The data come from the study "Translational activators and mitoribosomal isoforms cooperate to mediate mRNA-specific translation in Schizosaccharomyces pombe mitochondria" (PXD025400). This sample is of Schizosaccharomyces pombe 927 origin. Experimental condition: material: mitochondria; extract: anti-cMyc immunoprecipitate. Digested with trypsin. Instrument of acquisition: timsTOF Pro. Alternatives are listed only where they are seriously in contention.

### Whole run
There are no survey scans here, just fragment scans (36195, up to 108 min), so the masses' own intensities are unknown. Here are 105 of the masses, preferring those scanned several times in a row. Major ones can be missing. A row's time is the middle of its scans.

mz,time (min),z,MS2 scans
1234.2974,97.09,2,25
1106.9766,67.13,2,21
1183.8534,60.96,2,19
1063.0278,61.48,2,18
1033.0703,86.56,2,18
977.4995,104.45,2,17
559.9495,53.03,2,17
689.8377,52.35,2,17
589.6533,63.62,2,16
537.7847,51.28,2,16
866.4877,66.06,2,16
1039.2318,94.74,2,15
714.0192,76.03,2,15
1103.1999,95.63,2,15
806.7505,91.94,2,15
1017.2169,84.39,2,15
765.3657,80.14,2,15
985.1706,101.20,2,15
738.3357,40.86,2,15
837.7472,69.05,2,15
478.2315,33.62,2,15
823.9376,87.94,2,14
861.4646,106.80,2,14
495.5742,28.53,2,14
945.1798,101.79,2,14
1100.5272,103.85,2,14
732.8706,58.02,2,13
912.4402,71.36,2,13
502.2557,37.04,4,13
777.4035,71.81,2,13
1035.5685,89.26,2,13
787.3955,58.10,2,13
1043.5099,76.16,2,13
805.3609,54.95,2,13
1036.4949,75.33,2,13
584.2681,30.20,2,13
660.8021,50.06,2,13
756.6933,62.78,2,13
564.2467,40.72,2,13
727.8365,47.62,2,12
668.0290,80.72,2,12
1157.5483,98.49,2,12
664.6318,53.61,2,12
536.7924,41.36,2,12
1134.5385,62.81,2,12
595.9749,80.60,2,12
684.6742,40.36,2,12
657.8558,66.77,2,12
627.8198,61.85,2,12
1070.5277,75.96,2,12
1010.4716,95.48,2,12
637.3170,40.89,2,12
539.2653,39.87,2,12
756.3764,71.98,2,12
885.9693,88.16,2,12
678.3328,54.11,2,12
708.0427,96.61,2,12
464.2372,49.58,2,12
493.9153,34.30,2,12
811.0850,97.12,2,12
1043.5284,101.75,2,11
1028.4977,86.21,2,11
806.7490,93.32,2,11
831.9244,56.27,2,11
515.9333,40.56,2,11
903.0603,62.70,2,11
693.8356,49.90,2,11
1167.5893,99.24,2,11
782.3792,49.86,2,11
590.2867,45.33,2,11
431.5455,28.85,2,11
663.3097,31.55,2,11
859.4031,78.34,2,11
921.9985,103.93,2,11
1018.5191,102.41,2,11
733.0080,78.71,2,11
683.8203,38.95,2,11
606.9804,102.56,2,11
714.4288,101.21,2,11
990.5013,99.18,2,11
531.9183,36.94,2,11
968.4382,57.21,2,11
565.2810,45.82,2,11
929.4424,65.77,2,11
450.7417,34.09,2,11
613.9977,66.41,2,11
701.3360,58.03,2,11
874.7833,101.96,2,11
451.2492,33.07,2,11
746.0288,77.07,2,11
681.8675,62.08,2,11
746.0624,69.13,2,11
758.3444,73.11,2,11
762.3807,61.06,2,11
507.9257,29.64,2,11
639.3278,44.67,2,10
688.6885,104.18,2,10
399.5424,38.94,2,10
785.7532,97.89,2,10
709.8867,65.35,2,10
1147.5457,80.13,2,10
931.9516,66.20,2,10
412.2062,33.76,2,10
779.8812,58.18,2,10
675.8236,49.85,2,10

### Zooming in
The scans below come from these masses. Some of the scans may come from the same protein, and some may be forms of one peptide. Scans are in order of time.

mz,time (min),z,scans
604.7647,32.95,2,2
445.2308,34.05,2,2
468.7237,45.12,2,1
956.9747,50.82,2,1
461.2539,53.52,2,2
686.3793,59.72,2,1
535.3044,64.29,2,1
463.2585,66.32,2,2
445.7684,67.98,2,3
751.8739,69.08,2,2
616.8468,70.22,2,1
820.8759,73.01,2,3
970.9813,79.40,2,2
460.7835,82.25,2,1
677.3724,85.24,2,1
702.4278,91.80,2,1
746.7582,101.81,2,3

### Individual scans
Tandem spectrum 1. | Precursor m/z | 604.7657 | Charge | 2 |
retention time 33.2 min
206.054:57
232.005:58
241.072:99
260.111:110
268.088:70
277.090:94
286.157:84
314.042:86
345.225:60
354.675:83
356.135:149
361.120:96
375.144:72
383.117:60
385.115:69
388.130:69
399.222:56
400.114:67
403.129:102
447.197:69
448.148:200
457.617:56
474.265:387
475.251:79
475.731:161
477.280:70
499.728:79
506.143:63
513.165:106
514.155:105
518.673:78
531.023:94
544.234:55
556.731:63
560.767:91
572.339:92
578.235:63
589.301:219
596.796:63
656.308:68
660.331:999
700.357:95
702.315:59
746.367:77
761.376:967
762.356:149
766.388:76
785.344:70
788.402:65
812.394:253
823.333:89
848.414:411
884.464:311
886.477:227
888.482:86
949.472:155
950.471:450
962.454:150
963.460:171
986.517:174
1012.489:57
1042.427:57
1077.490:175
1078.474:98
Peptide matches: {"MDNSTADEAVR": 0.99}
What each peak is:
y3: 345.225
b3: 361.120
b4: 448.148
y4: 474.265
y5: 589.301
y6: 660.331
y7: 761.376
y8: 848.414
y9: 962.454
y9+i: 963.460
y10: 1077.490

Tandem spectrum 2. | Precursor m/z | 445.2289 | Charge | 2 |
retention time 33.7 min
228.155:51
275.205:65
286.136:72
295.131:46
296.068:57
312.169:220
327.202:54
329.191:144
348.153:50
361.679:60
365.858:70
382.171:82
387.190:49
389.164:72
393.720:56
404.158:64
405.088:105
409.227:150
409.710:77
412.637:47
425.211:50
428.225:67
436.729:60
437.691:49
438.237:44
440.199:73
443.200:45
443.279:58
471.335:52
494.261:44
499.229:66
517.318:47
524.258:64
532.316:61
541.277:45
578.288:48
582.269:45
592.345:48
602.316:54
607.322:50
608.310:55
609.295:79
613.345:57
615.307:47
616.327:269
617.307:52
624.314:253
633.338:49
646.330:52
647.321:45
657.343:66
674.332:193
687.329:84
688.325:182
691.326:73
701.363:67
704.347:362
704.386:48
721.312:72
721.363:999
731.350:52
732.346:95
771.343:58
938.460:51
Peptide matches: {"APPNTSFR": 0.75, "anything else": 0.25}
What each peak is:
y3: 409.227
y7^2: 409.710
y5: 624.314
y6-NH3: 704.347
y6: 721.363

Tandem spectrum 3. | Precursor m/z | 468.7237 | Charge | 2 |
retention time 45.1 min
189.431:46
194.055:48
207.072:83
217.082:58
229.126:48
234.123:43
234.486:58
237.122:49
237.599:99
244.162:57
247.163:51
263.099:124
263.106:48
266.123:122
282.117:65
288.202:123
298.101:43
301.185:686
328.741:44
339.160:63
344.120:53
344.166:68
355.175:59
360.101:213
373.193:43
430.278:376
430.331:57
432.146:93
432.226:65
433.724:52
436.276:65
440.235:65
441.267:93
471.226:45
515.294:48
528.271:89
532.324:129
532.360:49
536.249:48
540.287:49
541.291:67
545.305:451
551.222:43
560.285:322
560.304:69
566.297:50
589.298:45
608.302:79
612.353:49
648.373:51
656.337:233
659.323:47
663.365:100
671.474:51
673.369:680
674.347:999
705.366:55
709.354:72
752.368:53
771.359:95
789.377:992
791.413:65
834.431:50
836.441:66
Peptide matches: {"FDEDAIAR": 0.99}
What each peak is:
y2-NH3: 229.126
b2: 263.106
y4: 430.278
y5: 545.305
y6-H2O: 656.337
y6: 674.347
y7-H2O: 771.359
y7: 789.377

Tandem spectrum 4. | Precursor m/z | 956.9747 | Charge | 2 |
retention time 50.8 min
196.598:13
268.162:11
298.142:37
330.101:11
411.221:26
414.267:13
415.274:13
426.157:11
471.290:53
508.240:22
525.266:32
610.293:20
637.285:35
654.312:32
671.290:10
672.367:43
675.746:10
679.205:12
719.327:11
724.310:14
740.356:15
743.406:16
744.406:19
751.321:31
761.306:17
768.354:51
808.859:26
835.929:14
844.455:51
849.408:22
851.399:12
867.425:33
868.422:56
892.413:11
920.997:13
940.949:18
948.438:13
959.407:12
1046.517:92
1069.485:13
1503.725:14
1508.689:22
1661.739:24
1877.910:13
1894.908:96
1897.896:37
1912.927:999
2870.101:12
Peptide matches: {"PEALNENVSDTASNGPVAK": 0.90}
What each peak is:
b3: 298.142
b4: 411.221
y4: 414.267
y5: 471.290
b5-NH3: 508.240
b5: 525.266
b6-NH3: 637.285
b6: 654.312
y7: 672.367
a7: 740.356
y8: 743.406
b7-NH3: 751.321
b7: 768.354
y9: 844.455
b8-H2O: 849.408
b8: 867.425
y11: 1046.517
b10: 1069.485
prec: 1912.927

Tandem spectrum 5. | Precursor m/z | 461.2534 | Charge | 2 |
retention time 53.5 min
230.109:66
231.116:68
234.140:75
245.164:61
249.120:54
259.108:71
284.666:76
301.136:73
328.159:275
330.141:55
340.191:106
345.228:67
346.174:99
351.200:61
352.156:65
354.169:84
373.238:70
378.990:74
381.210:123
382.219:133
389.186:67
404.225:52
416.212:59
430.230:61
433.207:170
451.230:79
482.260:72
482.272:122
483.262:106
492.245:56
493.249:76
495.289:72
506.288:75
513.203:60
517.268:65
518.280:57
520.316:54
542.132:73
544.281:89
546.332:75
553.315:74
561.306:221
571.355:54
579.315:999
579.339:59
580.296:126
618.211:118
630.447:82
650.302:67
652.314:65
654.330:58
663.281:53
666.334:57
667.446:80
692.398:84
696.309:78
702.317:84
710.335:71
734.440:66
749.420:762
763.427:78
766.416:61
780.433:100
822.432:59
Peptide matches: {"TAGLPTFSK": 0.99}
What each peak is:
b3: 230.109
int. PTF: 346.174
y3: 381.210
int. PTFS: 433.207
y4: 482.260
y5-H2O: 561.306
y5: 579.315
y6: 692.398
y7: 749.420

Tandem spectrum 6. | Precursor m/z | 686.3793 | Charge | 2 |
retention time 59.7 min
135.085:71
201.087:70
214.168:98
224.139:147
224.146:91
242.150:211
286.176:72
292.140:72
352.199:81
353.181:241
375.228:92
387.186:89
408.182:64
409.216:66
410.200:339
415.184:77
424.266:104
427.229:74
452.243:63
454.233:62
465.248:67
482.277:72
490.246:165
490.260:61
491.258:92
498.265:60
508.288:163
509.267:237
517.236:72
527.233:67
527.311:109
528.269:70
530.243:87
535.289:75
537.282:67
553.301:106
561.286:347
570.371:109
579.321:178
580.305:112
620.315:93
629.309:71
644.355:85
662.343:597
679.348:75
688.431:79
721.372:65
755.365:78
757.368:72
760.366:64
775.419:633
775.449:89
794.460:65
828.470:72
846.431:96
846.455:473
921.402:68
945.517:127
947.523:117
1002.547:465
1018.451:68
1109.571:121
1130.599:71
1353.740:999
Peptide matches: {"QLQGVALTADEVK": 0.99}
What each peak is:
b2-H2O: 224.139
b2: 242.150
int. ALT: 286.176
b3-H2O: 352.199
b3-NH3: 353.181
y3: 375.228
b4-H2O: 409.216
b4-NH3: 410.200
int. ADEV: 415.184
b4: 427.229
y4: 490.246
b5-H2O: 508.288
b5-NH3: 509.267
y5: 561.286
b6-H2O: 579.321
b6-NH3: 580.305
y6: 662.343
y7: 775.419
y8: 846.455
y9: 945.517
y10: 1002.547
y11: 1130.599

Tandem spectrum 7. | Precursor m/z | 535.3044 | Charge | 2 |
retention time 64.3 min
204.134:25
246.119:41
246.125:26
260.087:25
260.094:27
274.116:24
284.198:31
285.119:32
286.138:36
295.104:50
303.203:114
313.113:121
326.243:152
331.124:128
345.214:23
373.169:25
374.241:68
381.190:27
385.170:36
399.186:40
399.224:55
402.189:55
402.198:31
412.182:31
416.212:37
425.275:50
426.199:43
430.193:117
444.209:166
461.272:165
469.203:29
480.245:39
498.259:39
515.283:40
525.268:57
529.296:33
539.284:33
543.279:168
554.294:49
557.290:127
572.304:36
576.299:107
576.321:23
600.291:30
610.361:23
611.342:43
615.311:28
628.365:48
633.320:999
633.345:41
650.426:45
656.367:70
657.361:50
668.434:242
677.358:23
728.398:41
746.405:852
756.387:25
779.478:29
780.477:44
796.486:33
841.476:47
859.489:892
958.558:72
Peptide matches: {"SWQPLLTPK": 0.90}
What each peak is:
a2: 246.125
b2: 274.116
y3: 345.214
y6-H2O: 650.426
y6: 668.434
y7-NH3: 779.478
y7: 796.486

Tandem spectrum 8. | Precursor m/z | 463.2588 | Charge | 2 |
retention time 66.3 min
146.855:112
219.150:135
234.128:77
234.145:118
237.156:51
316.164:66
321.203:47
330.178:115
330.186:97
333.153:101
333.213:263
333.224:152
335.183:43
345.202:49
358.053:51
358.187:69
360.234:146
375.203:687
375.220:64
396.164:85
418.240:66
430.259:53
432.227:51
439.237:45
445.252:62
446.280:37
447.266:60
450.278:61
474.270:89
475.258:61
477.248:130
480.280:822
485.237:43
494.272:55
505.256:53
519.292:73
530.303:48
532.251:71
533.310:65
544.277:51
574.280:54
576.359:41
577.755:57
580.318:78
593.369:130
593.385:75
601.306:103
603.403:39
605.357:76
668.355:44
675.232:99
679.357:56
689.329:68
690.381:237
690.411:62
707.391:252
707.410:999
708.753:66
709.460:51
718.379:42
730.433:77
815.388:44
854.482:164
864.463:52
Peptide matches: {"AFNIFVSK": 0.99}
What each peak is:
y2: 234.145
b3: 333.153
y3: 333.213
y6-H2O^2: 345.202
int. FNI: 375.203
int. NIFV: 474.270
y4: 480.280
y5: 593.369
y6-NH3: 690.381
y6: 707.410
y7: 854.482

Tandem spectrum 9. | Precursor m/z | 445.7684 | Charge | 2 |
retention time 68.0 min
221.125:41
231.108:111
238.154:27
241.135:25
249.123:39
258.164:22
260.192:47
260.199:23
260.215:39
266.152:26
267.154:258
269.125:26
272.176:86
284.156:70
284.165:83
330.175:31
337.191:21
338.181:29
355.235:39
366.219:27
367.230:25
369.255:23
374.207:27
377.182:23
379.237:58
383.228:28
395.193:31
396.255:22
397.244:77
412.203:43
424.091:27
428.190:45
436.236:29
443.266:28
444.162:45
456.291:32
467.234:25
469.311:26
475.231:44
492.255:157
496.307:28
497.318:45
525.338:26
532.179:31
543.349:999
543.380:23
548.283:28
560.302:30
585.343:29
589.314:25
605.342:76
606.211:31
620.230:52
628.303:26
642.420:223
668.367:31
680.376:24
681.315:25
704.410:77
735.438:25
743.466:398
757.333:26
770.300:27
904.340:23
Peptide matches: {"FTVPSVLK": 0.98}
What each peak is:
a2: 221.125
b2: 249.123
y2: 260.199
y5^2: 272.176
int. VPSV: 383.228
int. PSVL: 397.244
y5-H2O: 525.338
y5: 543.349
y6: 642.420
y7: 743.466

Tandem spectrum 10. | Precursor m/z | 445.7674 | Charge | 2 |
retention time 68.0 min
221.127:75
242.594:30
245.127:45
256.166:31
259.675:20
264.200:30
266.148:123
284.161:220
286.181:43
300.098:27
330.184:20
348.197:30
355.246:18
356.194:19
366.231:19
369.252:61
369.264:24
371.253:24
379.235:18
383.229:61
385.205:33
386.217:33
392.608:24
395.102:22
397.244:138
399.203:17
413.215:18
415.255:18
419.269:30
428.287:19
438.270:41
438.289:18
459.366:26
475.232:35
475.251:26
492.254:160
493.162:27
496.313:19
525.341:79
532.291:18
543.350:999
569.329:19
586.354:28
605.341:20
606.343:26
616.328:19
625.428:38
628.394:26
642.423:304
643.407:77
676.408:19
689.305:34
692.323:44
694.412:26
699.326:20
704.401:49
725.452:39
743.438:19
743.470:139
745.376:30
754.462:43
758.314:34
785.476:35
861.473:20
Same precursor as scan 9 and at about the same time. Recurring here: scan 9's y5, y6 and y7.
Peptide matches: {"FTVPSVLK": 0.90}
What each peak is:
a2: 221.127
int. VPS-H2O: 266.148
int. VPS: 284.161
b3-H2O: 330.184
b3: 348.197
int. VPSV: 383.229
int. PSVL: 397.244
y4-H2O: 428.287
y5-H2O: 525.341
y5: 543.350
y6: 642.423
y7-H2O: 725.452
y7: 743.470

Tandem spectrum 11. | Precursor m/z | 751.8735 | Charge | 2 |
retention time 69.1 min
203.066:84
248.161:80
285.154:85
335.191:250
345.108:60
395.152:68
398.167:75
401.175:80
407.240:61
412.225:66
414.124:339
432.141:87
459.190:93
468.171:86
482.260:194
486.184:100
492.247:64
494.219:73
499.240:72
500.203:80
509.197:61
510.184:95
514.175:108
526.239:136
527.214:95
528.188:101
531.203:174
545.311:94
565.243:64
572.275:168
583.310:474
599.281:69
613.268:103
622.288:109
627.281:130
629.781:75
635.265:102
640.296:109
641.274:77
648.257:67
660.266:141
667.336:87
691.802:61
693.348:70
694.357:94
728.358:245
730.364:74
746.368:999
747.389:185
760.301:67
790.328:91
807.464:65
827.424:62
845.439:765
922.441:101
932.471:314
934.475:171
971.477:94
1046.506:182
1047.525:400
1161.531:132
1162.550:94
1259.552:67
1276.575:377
Peptide matches: {"LLDDNSVYTFSTK": 0.99}
What each peak is:
y2: 248.161
y3: 335.191
y4: 482.260
y10-H2O^2: 572.275
y5: 583.310
y11-H2O^2: 629.781
b6-H2O: 640.296
b6-NH3: 641.274
y6-H2O: 728.358
y6: 746.368
y7-H2O: 827.424
y7: 845.439
y8: 932.471
y9: 1046.506
y10: 1161.531
y11-NH3: 1259.552
y11: 1276.575

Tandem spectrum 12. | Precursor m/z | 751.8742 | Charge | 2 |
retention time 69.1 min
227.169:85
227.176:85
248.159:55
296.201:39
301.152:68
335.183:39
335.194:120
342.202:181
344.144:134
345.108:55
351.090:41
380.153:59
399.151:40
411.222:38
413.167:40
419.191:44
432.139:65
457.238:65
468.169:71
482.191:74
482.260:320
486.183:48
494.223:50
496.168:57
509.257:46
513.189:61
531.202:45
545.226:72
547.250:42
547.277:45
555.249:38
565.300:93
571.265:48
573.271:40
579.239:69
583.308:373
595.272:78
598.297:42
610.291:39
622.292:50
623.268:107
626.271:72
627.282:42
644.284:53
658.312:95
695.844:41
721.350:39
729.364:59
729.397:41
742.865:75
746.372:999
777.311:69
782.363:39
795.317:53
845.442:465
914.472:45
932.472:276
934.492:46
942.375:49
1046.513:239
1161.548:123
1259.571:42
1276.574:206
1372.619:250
Same precursor as scan 11 and at about the same time. Shared peaks include that scan's y4, y5, y6, y7, y8, y9, y10 and y11.
Peptide matches: {"LLDDNSVYTFSTK": 0.99}
What each peak is:
b2: 227.176
y2: 248.159
int. NSV: 301.152
y3: 335.194
b3: 342.202
int. LDD: 344.144
int. DDNS: 432.139
b4: 457.238
y4: 482.260
y5-H2O: 565.300
b5: 571.265
y5: 583.308
b6: 658.312
prec-H2O^2: 742.865
y6: 746.372
y7: 845.442
y8-H2O: 914.472
y8: 932.472
y9: 1046.513
y10: 1161.548
y11: 1276.574
y12-NH3: 1372.619

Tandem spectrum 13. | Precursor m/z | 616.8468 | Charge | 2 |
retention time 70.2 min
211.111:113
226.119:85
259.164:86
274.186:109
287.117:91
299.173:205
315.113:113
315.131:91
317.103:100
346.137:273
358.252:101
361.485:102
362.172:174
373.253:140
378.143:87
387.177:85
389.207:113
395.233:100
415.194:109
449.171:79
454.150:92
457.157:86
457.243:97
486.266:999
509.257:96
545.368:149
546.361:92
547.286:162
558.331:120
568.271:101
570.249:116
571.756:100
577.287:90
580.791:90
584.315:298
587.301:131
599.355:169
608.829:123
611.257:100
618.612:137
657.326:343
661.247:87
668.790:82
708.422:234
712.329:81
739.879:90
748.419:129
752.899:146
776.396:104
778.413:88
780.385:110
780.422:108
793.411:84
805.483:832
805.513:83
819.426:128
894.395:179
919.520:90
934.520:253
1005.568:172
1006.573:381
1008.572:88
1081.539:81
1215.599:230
Peptide matches: {"NLAEPYTLALK": 0.99}
What each peak is:
b2-NH3: 211.111
b3: 299.173
y5: 545.368
y6: 708.422
y7: 805.483
y8: 934.520
y9: 1005.568

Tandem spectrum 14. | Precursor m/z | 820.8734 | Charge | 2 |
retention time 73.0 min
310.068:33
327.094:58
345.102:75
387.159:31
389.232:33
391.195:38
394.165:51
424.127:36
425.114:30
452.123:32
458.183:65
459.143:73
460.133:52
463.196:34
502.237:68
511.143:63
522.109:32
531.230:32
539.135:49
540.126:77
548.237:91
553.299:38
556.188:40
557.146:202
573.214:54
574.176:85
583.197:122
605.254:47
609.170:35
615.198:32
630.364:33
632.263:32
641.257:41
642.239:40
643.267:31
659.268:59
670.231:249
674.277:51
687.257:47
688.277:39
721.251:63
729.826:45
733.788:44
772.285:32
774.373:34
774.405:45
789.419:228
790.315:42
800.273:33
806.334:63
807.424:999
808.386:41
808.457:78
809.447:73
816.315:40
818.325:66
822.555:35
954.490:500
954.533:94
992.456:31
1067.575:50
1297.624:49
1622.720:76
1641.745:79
Peptide matches: {"NDNDDIFPGTYEIK": 0.90}
What each peak is:
b3-NH3: 327.094
int. DND: 345.102
y3: 389.232
b4: 459.143
int. DNDD: 460.133
int. PGTYE: 548.237
b5-NH3: 557.146
b5: 574.176
b6-NH3: 670.231
b6: 687.257
y7-H2O: 789.419
y7: 807.424
b7-H2O: 816.315
y8: 954.490
y9: 1067.575
y11: 1297.624

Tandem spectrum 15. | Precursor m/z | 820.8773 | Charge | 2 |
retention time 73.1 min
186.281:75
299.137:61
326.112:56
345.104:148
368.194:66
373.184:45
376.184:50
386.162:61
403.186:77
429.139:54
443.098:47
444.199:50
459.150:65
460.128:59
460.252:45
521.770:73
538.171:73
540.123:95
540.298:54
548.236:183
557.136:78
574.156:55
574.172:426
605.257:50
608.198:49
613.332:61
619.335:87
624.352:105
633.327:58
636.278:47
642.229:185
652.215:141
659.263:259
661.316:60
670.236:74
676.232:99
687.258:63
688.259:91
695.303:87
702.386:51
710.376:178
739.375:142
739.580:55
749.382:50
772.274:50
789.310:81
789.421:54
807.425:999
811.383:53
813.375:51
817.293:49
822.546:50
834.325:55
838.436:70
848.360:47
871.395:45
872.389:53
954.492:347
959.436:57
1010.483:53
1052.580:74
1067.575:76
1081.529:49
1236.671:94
The same precursor as scan 14 and at about the same time. Shared peaks include that scan's b4, b5, b6, y7, y8 and y9.
Peptide matches: {"NDNDDIFPGTYEIK": 0.90}
What each peak is:
b3-H2O: 326.112
int. DND: 345.104
int. DIF: 376.184
b4: 459.150
int. DNDD: 460.128
int. PGTYE: 548.236
b5: 574.172
a6: 659.263
int. PGTYEI: 661.316
b6-NH3: 670.236
b6: 687.258
y6: 710.376
y7-H2O: 789.421
y7: 807.425
b7-NH3: 817.293
b7: 834.325
y8: 954.492
y9: 1067.575

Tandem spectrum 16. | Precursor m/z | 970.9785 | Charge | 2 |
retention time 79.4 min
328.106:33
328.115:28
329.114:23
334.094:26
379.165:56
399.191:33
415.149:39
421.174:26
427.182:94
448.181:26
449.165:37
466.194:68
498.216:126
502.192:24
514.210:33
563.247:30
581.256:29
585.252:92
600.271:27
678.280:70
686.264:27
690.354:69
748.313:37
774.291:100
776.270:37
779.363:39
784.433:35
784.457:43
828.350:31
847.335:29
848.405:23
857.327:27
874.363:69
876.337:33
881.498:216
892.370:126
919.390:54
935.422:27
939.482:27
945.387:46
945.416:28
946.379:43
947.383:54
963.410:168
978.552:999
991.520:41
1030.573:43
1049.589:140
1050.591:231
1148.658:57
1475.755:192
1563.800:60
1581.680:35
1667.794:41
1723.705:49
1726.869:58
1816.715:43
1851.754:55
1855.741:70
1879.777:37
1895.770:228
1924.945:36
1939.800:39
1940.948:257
Peptide matches: {"TNYSPDDVAPPPNWVLR": 0.99}
What each peak is:
int. PDD: 328.115
b3: 379.165
int. SPDD: 415.149
int. PDDV: 427.182
b4-H2O: 448.181
b4-NH3: 449.165
b4: 466.194
int. PDDVA: 498.216
b5: 563.247
b6: 678.280
b7-NH3: 776.270
y6: 784.457
b8-H2O: 874.363
y7: 881.498
b8: 892.370
b9-H2O: 945.387
b9-NH3: 946.379
b9: 963.410
y8: 978.552
y9: 1049.589
y10: 1148.658
y13: 1475.755
prec: 1940.948

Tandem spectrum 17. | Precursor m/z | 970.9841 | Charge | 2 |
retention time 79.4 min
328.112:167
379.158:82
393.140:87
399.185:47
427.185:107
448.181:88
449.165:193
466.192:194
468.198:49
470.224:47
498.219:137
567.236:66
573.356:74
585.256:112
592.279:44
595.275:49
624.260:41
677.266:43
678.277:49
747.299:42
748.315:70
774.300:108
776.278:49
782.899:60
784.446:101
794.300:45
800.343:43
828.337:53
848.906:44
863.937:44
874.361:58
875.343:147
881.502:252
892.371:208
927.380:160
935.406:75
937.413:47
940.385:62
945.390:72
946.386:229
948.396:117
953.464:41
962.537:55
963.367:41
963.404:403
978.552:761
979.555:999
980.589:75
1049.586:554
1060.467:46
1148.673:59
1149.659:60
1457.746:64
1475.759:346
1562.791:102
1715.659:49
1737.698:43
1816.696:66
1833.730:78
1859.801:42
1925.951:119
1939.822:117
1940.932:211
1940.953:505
Same precursor as scan 16 and at about the same time. Shared peaks include that scan's b8, b9, y6, y7, y8, y9, y10 and y13.
Peptide matches: {"TNYSPDDVAPPPNWVLR": 0.99}
What each peak is:
int. PDD: 328.112
b3: 379.158
int. PDDV: 427.185
b4-H2O: 448.181
b4-NH3: 449.165
b4: 466.192
int. PDDVA: 498.219
y4: 573.356
int. PDDVAP: 595.275
b6: 678.277
b7-NH3: 776.278
y6: 784.446
b8-H2O: 874.361
b8-NH3: 875.343
y7: 881.502
b8: 892.371
a9: 935.406
b9-H2O: 945.390
b9-NH3: 946.386
b9: 963.404
y8: 978.552
y9: 1049.586
b10: 1060.467
y10: 1148.673
y13-H2O: 1457.746
y13: 1475.759
y14: 1562.791
prec: 1940.953

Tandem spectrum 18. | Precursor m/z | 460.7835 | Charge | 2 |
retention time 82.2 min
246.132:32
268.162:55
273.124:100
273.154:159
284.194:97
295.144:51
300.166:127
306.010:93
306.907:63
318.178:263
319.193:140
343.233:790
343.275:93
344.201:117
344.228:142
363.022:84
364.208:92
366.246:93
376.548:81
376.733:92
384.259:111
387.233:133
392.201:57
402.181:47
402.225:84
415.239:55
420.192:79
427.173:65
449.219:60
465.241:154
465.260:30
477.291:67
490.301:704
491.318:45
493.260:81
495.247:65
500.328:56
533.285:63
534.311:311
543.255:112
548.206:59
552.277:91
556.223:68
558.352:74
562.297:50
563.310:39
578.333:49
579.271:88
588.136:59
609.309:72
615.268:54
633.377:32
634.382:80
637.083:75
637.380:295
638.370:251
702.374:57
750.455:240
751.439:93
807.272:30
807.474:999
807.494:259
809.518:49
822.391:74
Peptide matches: {"IGLFFPVK": 0.99}
What each peak is:
b3: 284.194
y5^2: 319.193
y3: 343.233
y4: 490.301
b5: 578.333
y6: 750.455
y7: 807.474

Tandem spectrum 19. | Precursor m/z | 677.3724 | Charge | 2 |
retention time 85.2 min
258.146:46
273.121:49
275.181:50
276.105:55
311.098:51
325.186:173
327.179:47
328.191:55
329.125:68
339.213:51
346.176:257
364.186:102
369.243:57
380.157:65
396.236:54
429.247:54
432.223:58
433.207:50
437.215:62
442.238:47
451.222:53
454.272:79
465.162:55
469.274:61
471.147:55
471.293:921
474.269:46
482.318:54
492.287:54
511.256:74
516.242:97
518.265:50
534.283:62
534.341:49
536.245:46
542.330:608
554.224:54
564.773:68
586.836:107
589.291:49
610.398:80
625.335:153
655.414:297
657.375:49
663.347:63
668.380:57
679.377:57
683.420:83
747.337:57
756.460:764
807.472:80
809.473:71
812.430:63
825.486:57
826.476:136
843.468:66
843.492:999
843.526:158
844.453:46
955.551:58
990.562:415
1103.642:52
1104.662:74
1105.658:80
Peptide matches: {"YSLFSTLAPNLK": 0.99}
What each peak is:
int. PNL: 325.186
b3-H2O: 346.176
b3: 364.186
y4-NH3: 454.272
y4: 471.293
b4: 511.256
y5: 542.330
y11-H2O^2: 586.836
y6: 655.414
y7: 756.460
y8-H2O: 825.486
y8-NH3: 826.476
y8: 843.492
y9: 990.562
y10: 1103.642

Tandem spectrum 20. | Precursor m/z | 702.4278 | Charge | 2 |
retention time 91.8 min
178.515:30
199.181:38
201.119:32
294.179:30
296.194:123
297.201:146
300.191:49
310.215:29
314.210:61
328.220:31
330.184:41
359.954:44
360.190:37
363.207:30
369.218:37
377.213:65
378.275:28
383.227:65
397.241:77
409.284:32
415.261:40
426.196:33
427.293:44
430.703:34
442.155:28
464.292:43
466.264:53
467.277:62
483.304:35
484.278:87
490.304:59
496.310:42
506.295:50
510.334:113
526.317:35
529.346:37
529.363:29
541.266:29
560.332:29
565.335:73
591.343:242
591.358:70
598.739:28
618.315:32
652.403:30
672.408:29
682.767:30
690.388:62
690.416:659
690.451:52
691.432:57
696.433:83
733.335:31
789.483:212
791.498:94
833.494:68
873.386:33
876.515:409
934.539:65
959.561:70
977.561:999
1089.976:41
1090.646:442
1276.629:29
Peptide matches: {"LSILTSVVTLTTR": 0.99}
What each peak is:
b3-H2O: 296.194
int. VVT: 300.191
b3: 314.210
y3-NH3: 360.190
y3: 377.213
b4-H2O: 409.284
b4: 427.293
y4: 490.304
b5-H2O: 510.334
y5: 591.343
y6-H2O: 672.408
y6: 690.416
b7-H2O: 696.433
y7: 789.483
y8: 876.515
y9-H2O: 959.561
y9: 977.561
y10: 1090.646

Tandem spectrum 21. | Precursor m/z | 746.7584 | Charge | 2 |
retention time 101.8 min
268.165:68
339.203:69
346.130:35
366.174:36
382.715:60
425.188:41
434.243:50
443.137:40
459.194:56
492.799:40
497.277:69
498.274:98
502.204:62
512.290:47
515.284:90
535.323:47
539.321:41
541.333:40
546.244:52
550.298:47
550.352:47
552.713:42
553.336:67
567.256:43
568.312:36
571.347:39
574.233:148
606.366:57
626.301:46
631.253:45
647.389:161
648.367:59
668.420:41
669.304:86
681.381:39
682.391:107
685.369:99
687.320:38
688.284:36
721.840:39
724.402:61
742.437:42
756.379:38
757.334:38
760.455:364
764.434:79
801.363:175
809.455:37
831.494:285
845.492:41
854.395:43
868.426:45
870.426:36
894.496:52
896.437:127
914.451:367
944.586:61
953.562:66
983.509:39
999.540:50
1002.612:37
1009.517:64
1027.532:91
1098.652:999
Peptide matches: unidentified

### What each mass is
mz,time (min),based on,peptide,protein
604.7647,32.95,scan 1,MDNSTADEAVR,eif3m
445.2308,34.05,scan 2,APPNTSFR (uncertain),"mug89, if the peptide is right"
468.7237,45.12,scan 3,FDEDAIAR,eif3m
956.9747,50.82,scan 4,PEALNENVSDTASNGPVAK,mug89
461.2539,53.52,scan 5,TAGLPTFSK,mug89
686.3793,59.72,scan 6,QLQGVALTADEVK,mug89
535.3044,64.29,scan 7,SWQPLLTPK,mug89
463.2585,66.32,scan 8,AFNIFVSK,eif3m
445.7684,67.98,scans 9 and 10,FTVPSVLK,mug89
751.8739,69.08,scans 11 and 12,LLDDNSVYTFSTK,mug89
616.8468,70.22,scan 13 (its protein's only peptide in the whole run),NLAEPYTLALK,pep3 (rests on one peptide)
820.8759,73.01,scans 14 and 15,NDNDDIFPGTYEIK,mug89
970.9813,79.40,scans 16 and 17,TNYSPDDVAPPPNWVLR,mug89
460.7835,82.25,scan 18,IGLFFPVK,mug89
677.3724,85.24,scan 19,YSLFSTLAPNLK,eif3m
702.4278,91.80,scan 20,LSILTSVVTLTTR,eif3m
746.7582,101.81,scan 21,unknown,-

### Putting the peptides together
- Scans 1, 3, 8, 19 and 20: 5 peptides of Eukaryotic translation initiation factor 3 subunit M (eif3m, Q09722). These scans cover residues 133-157, 175-182, 202-212 and 274-281 of its 402 residues.
- Scans 4, 5, 6, 7, 9, 10, 11, 12, 14, 15, 16, 17 and 18: 9 peptides of Phospholipid-transporting ATPase accessory subunit mug89 (mug89, Q1MTQ5). These scans cover residues 2-20, 36-44, 138-145, 172-184, 220-232, 246-262, 287-295 and 300-321 of its 396 residues. Scan 2 may belong here too.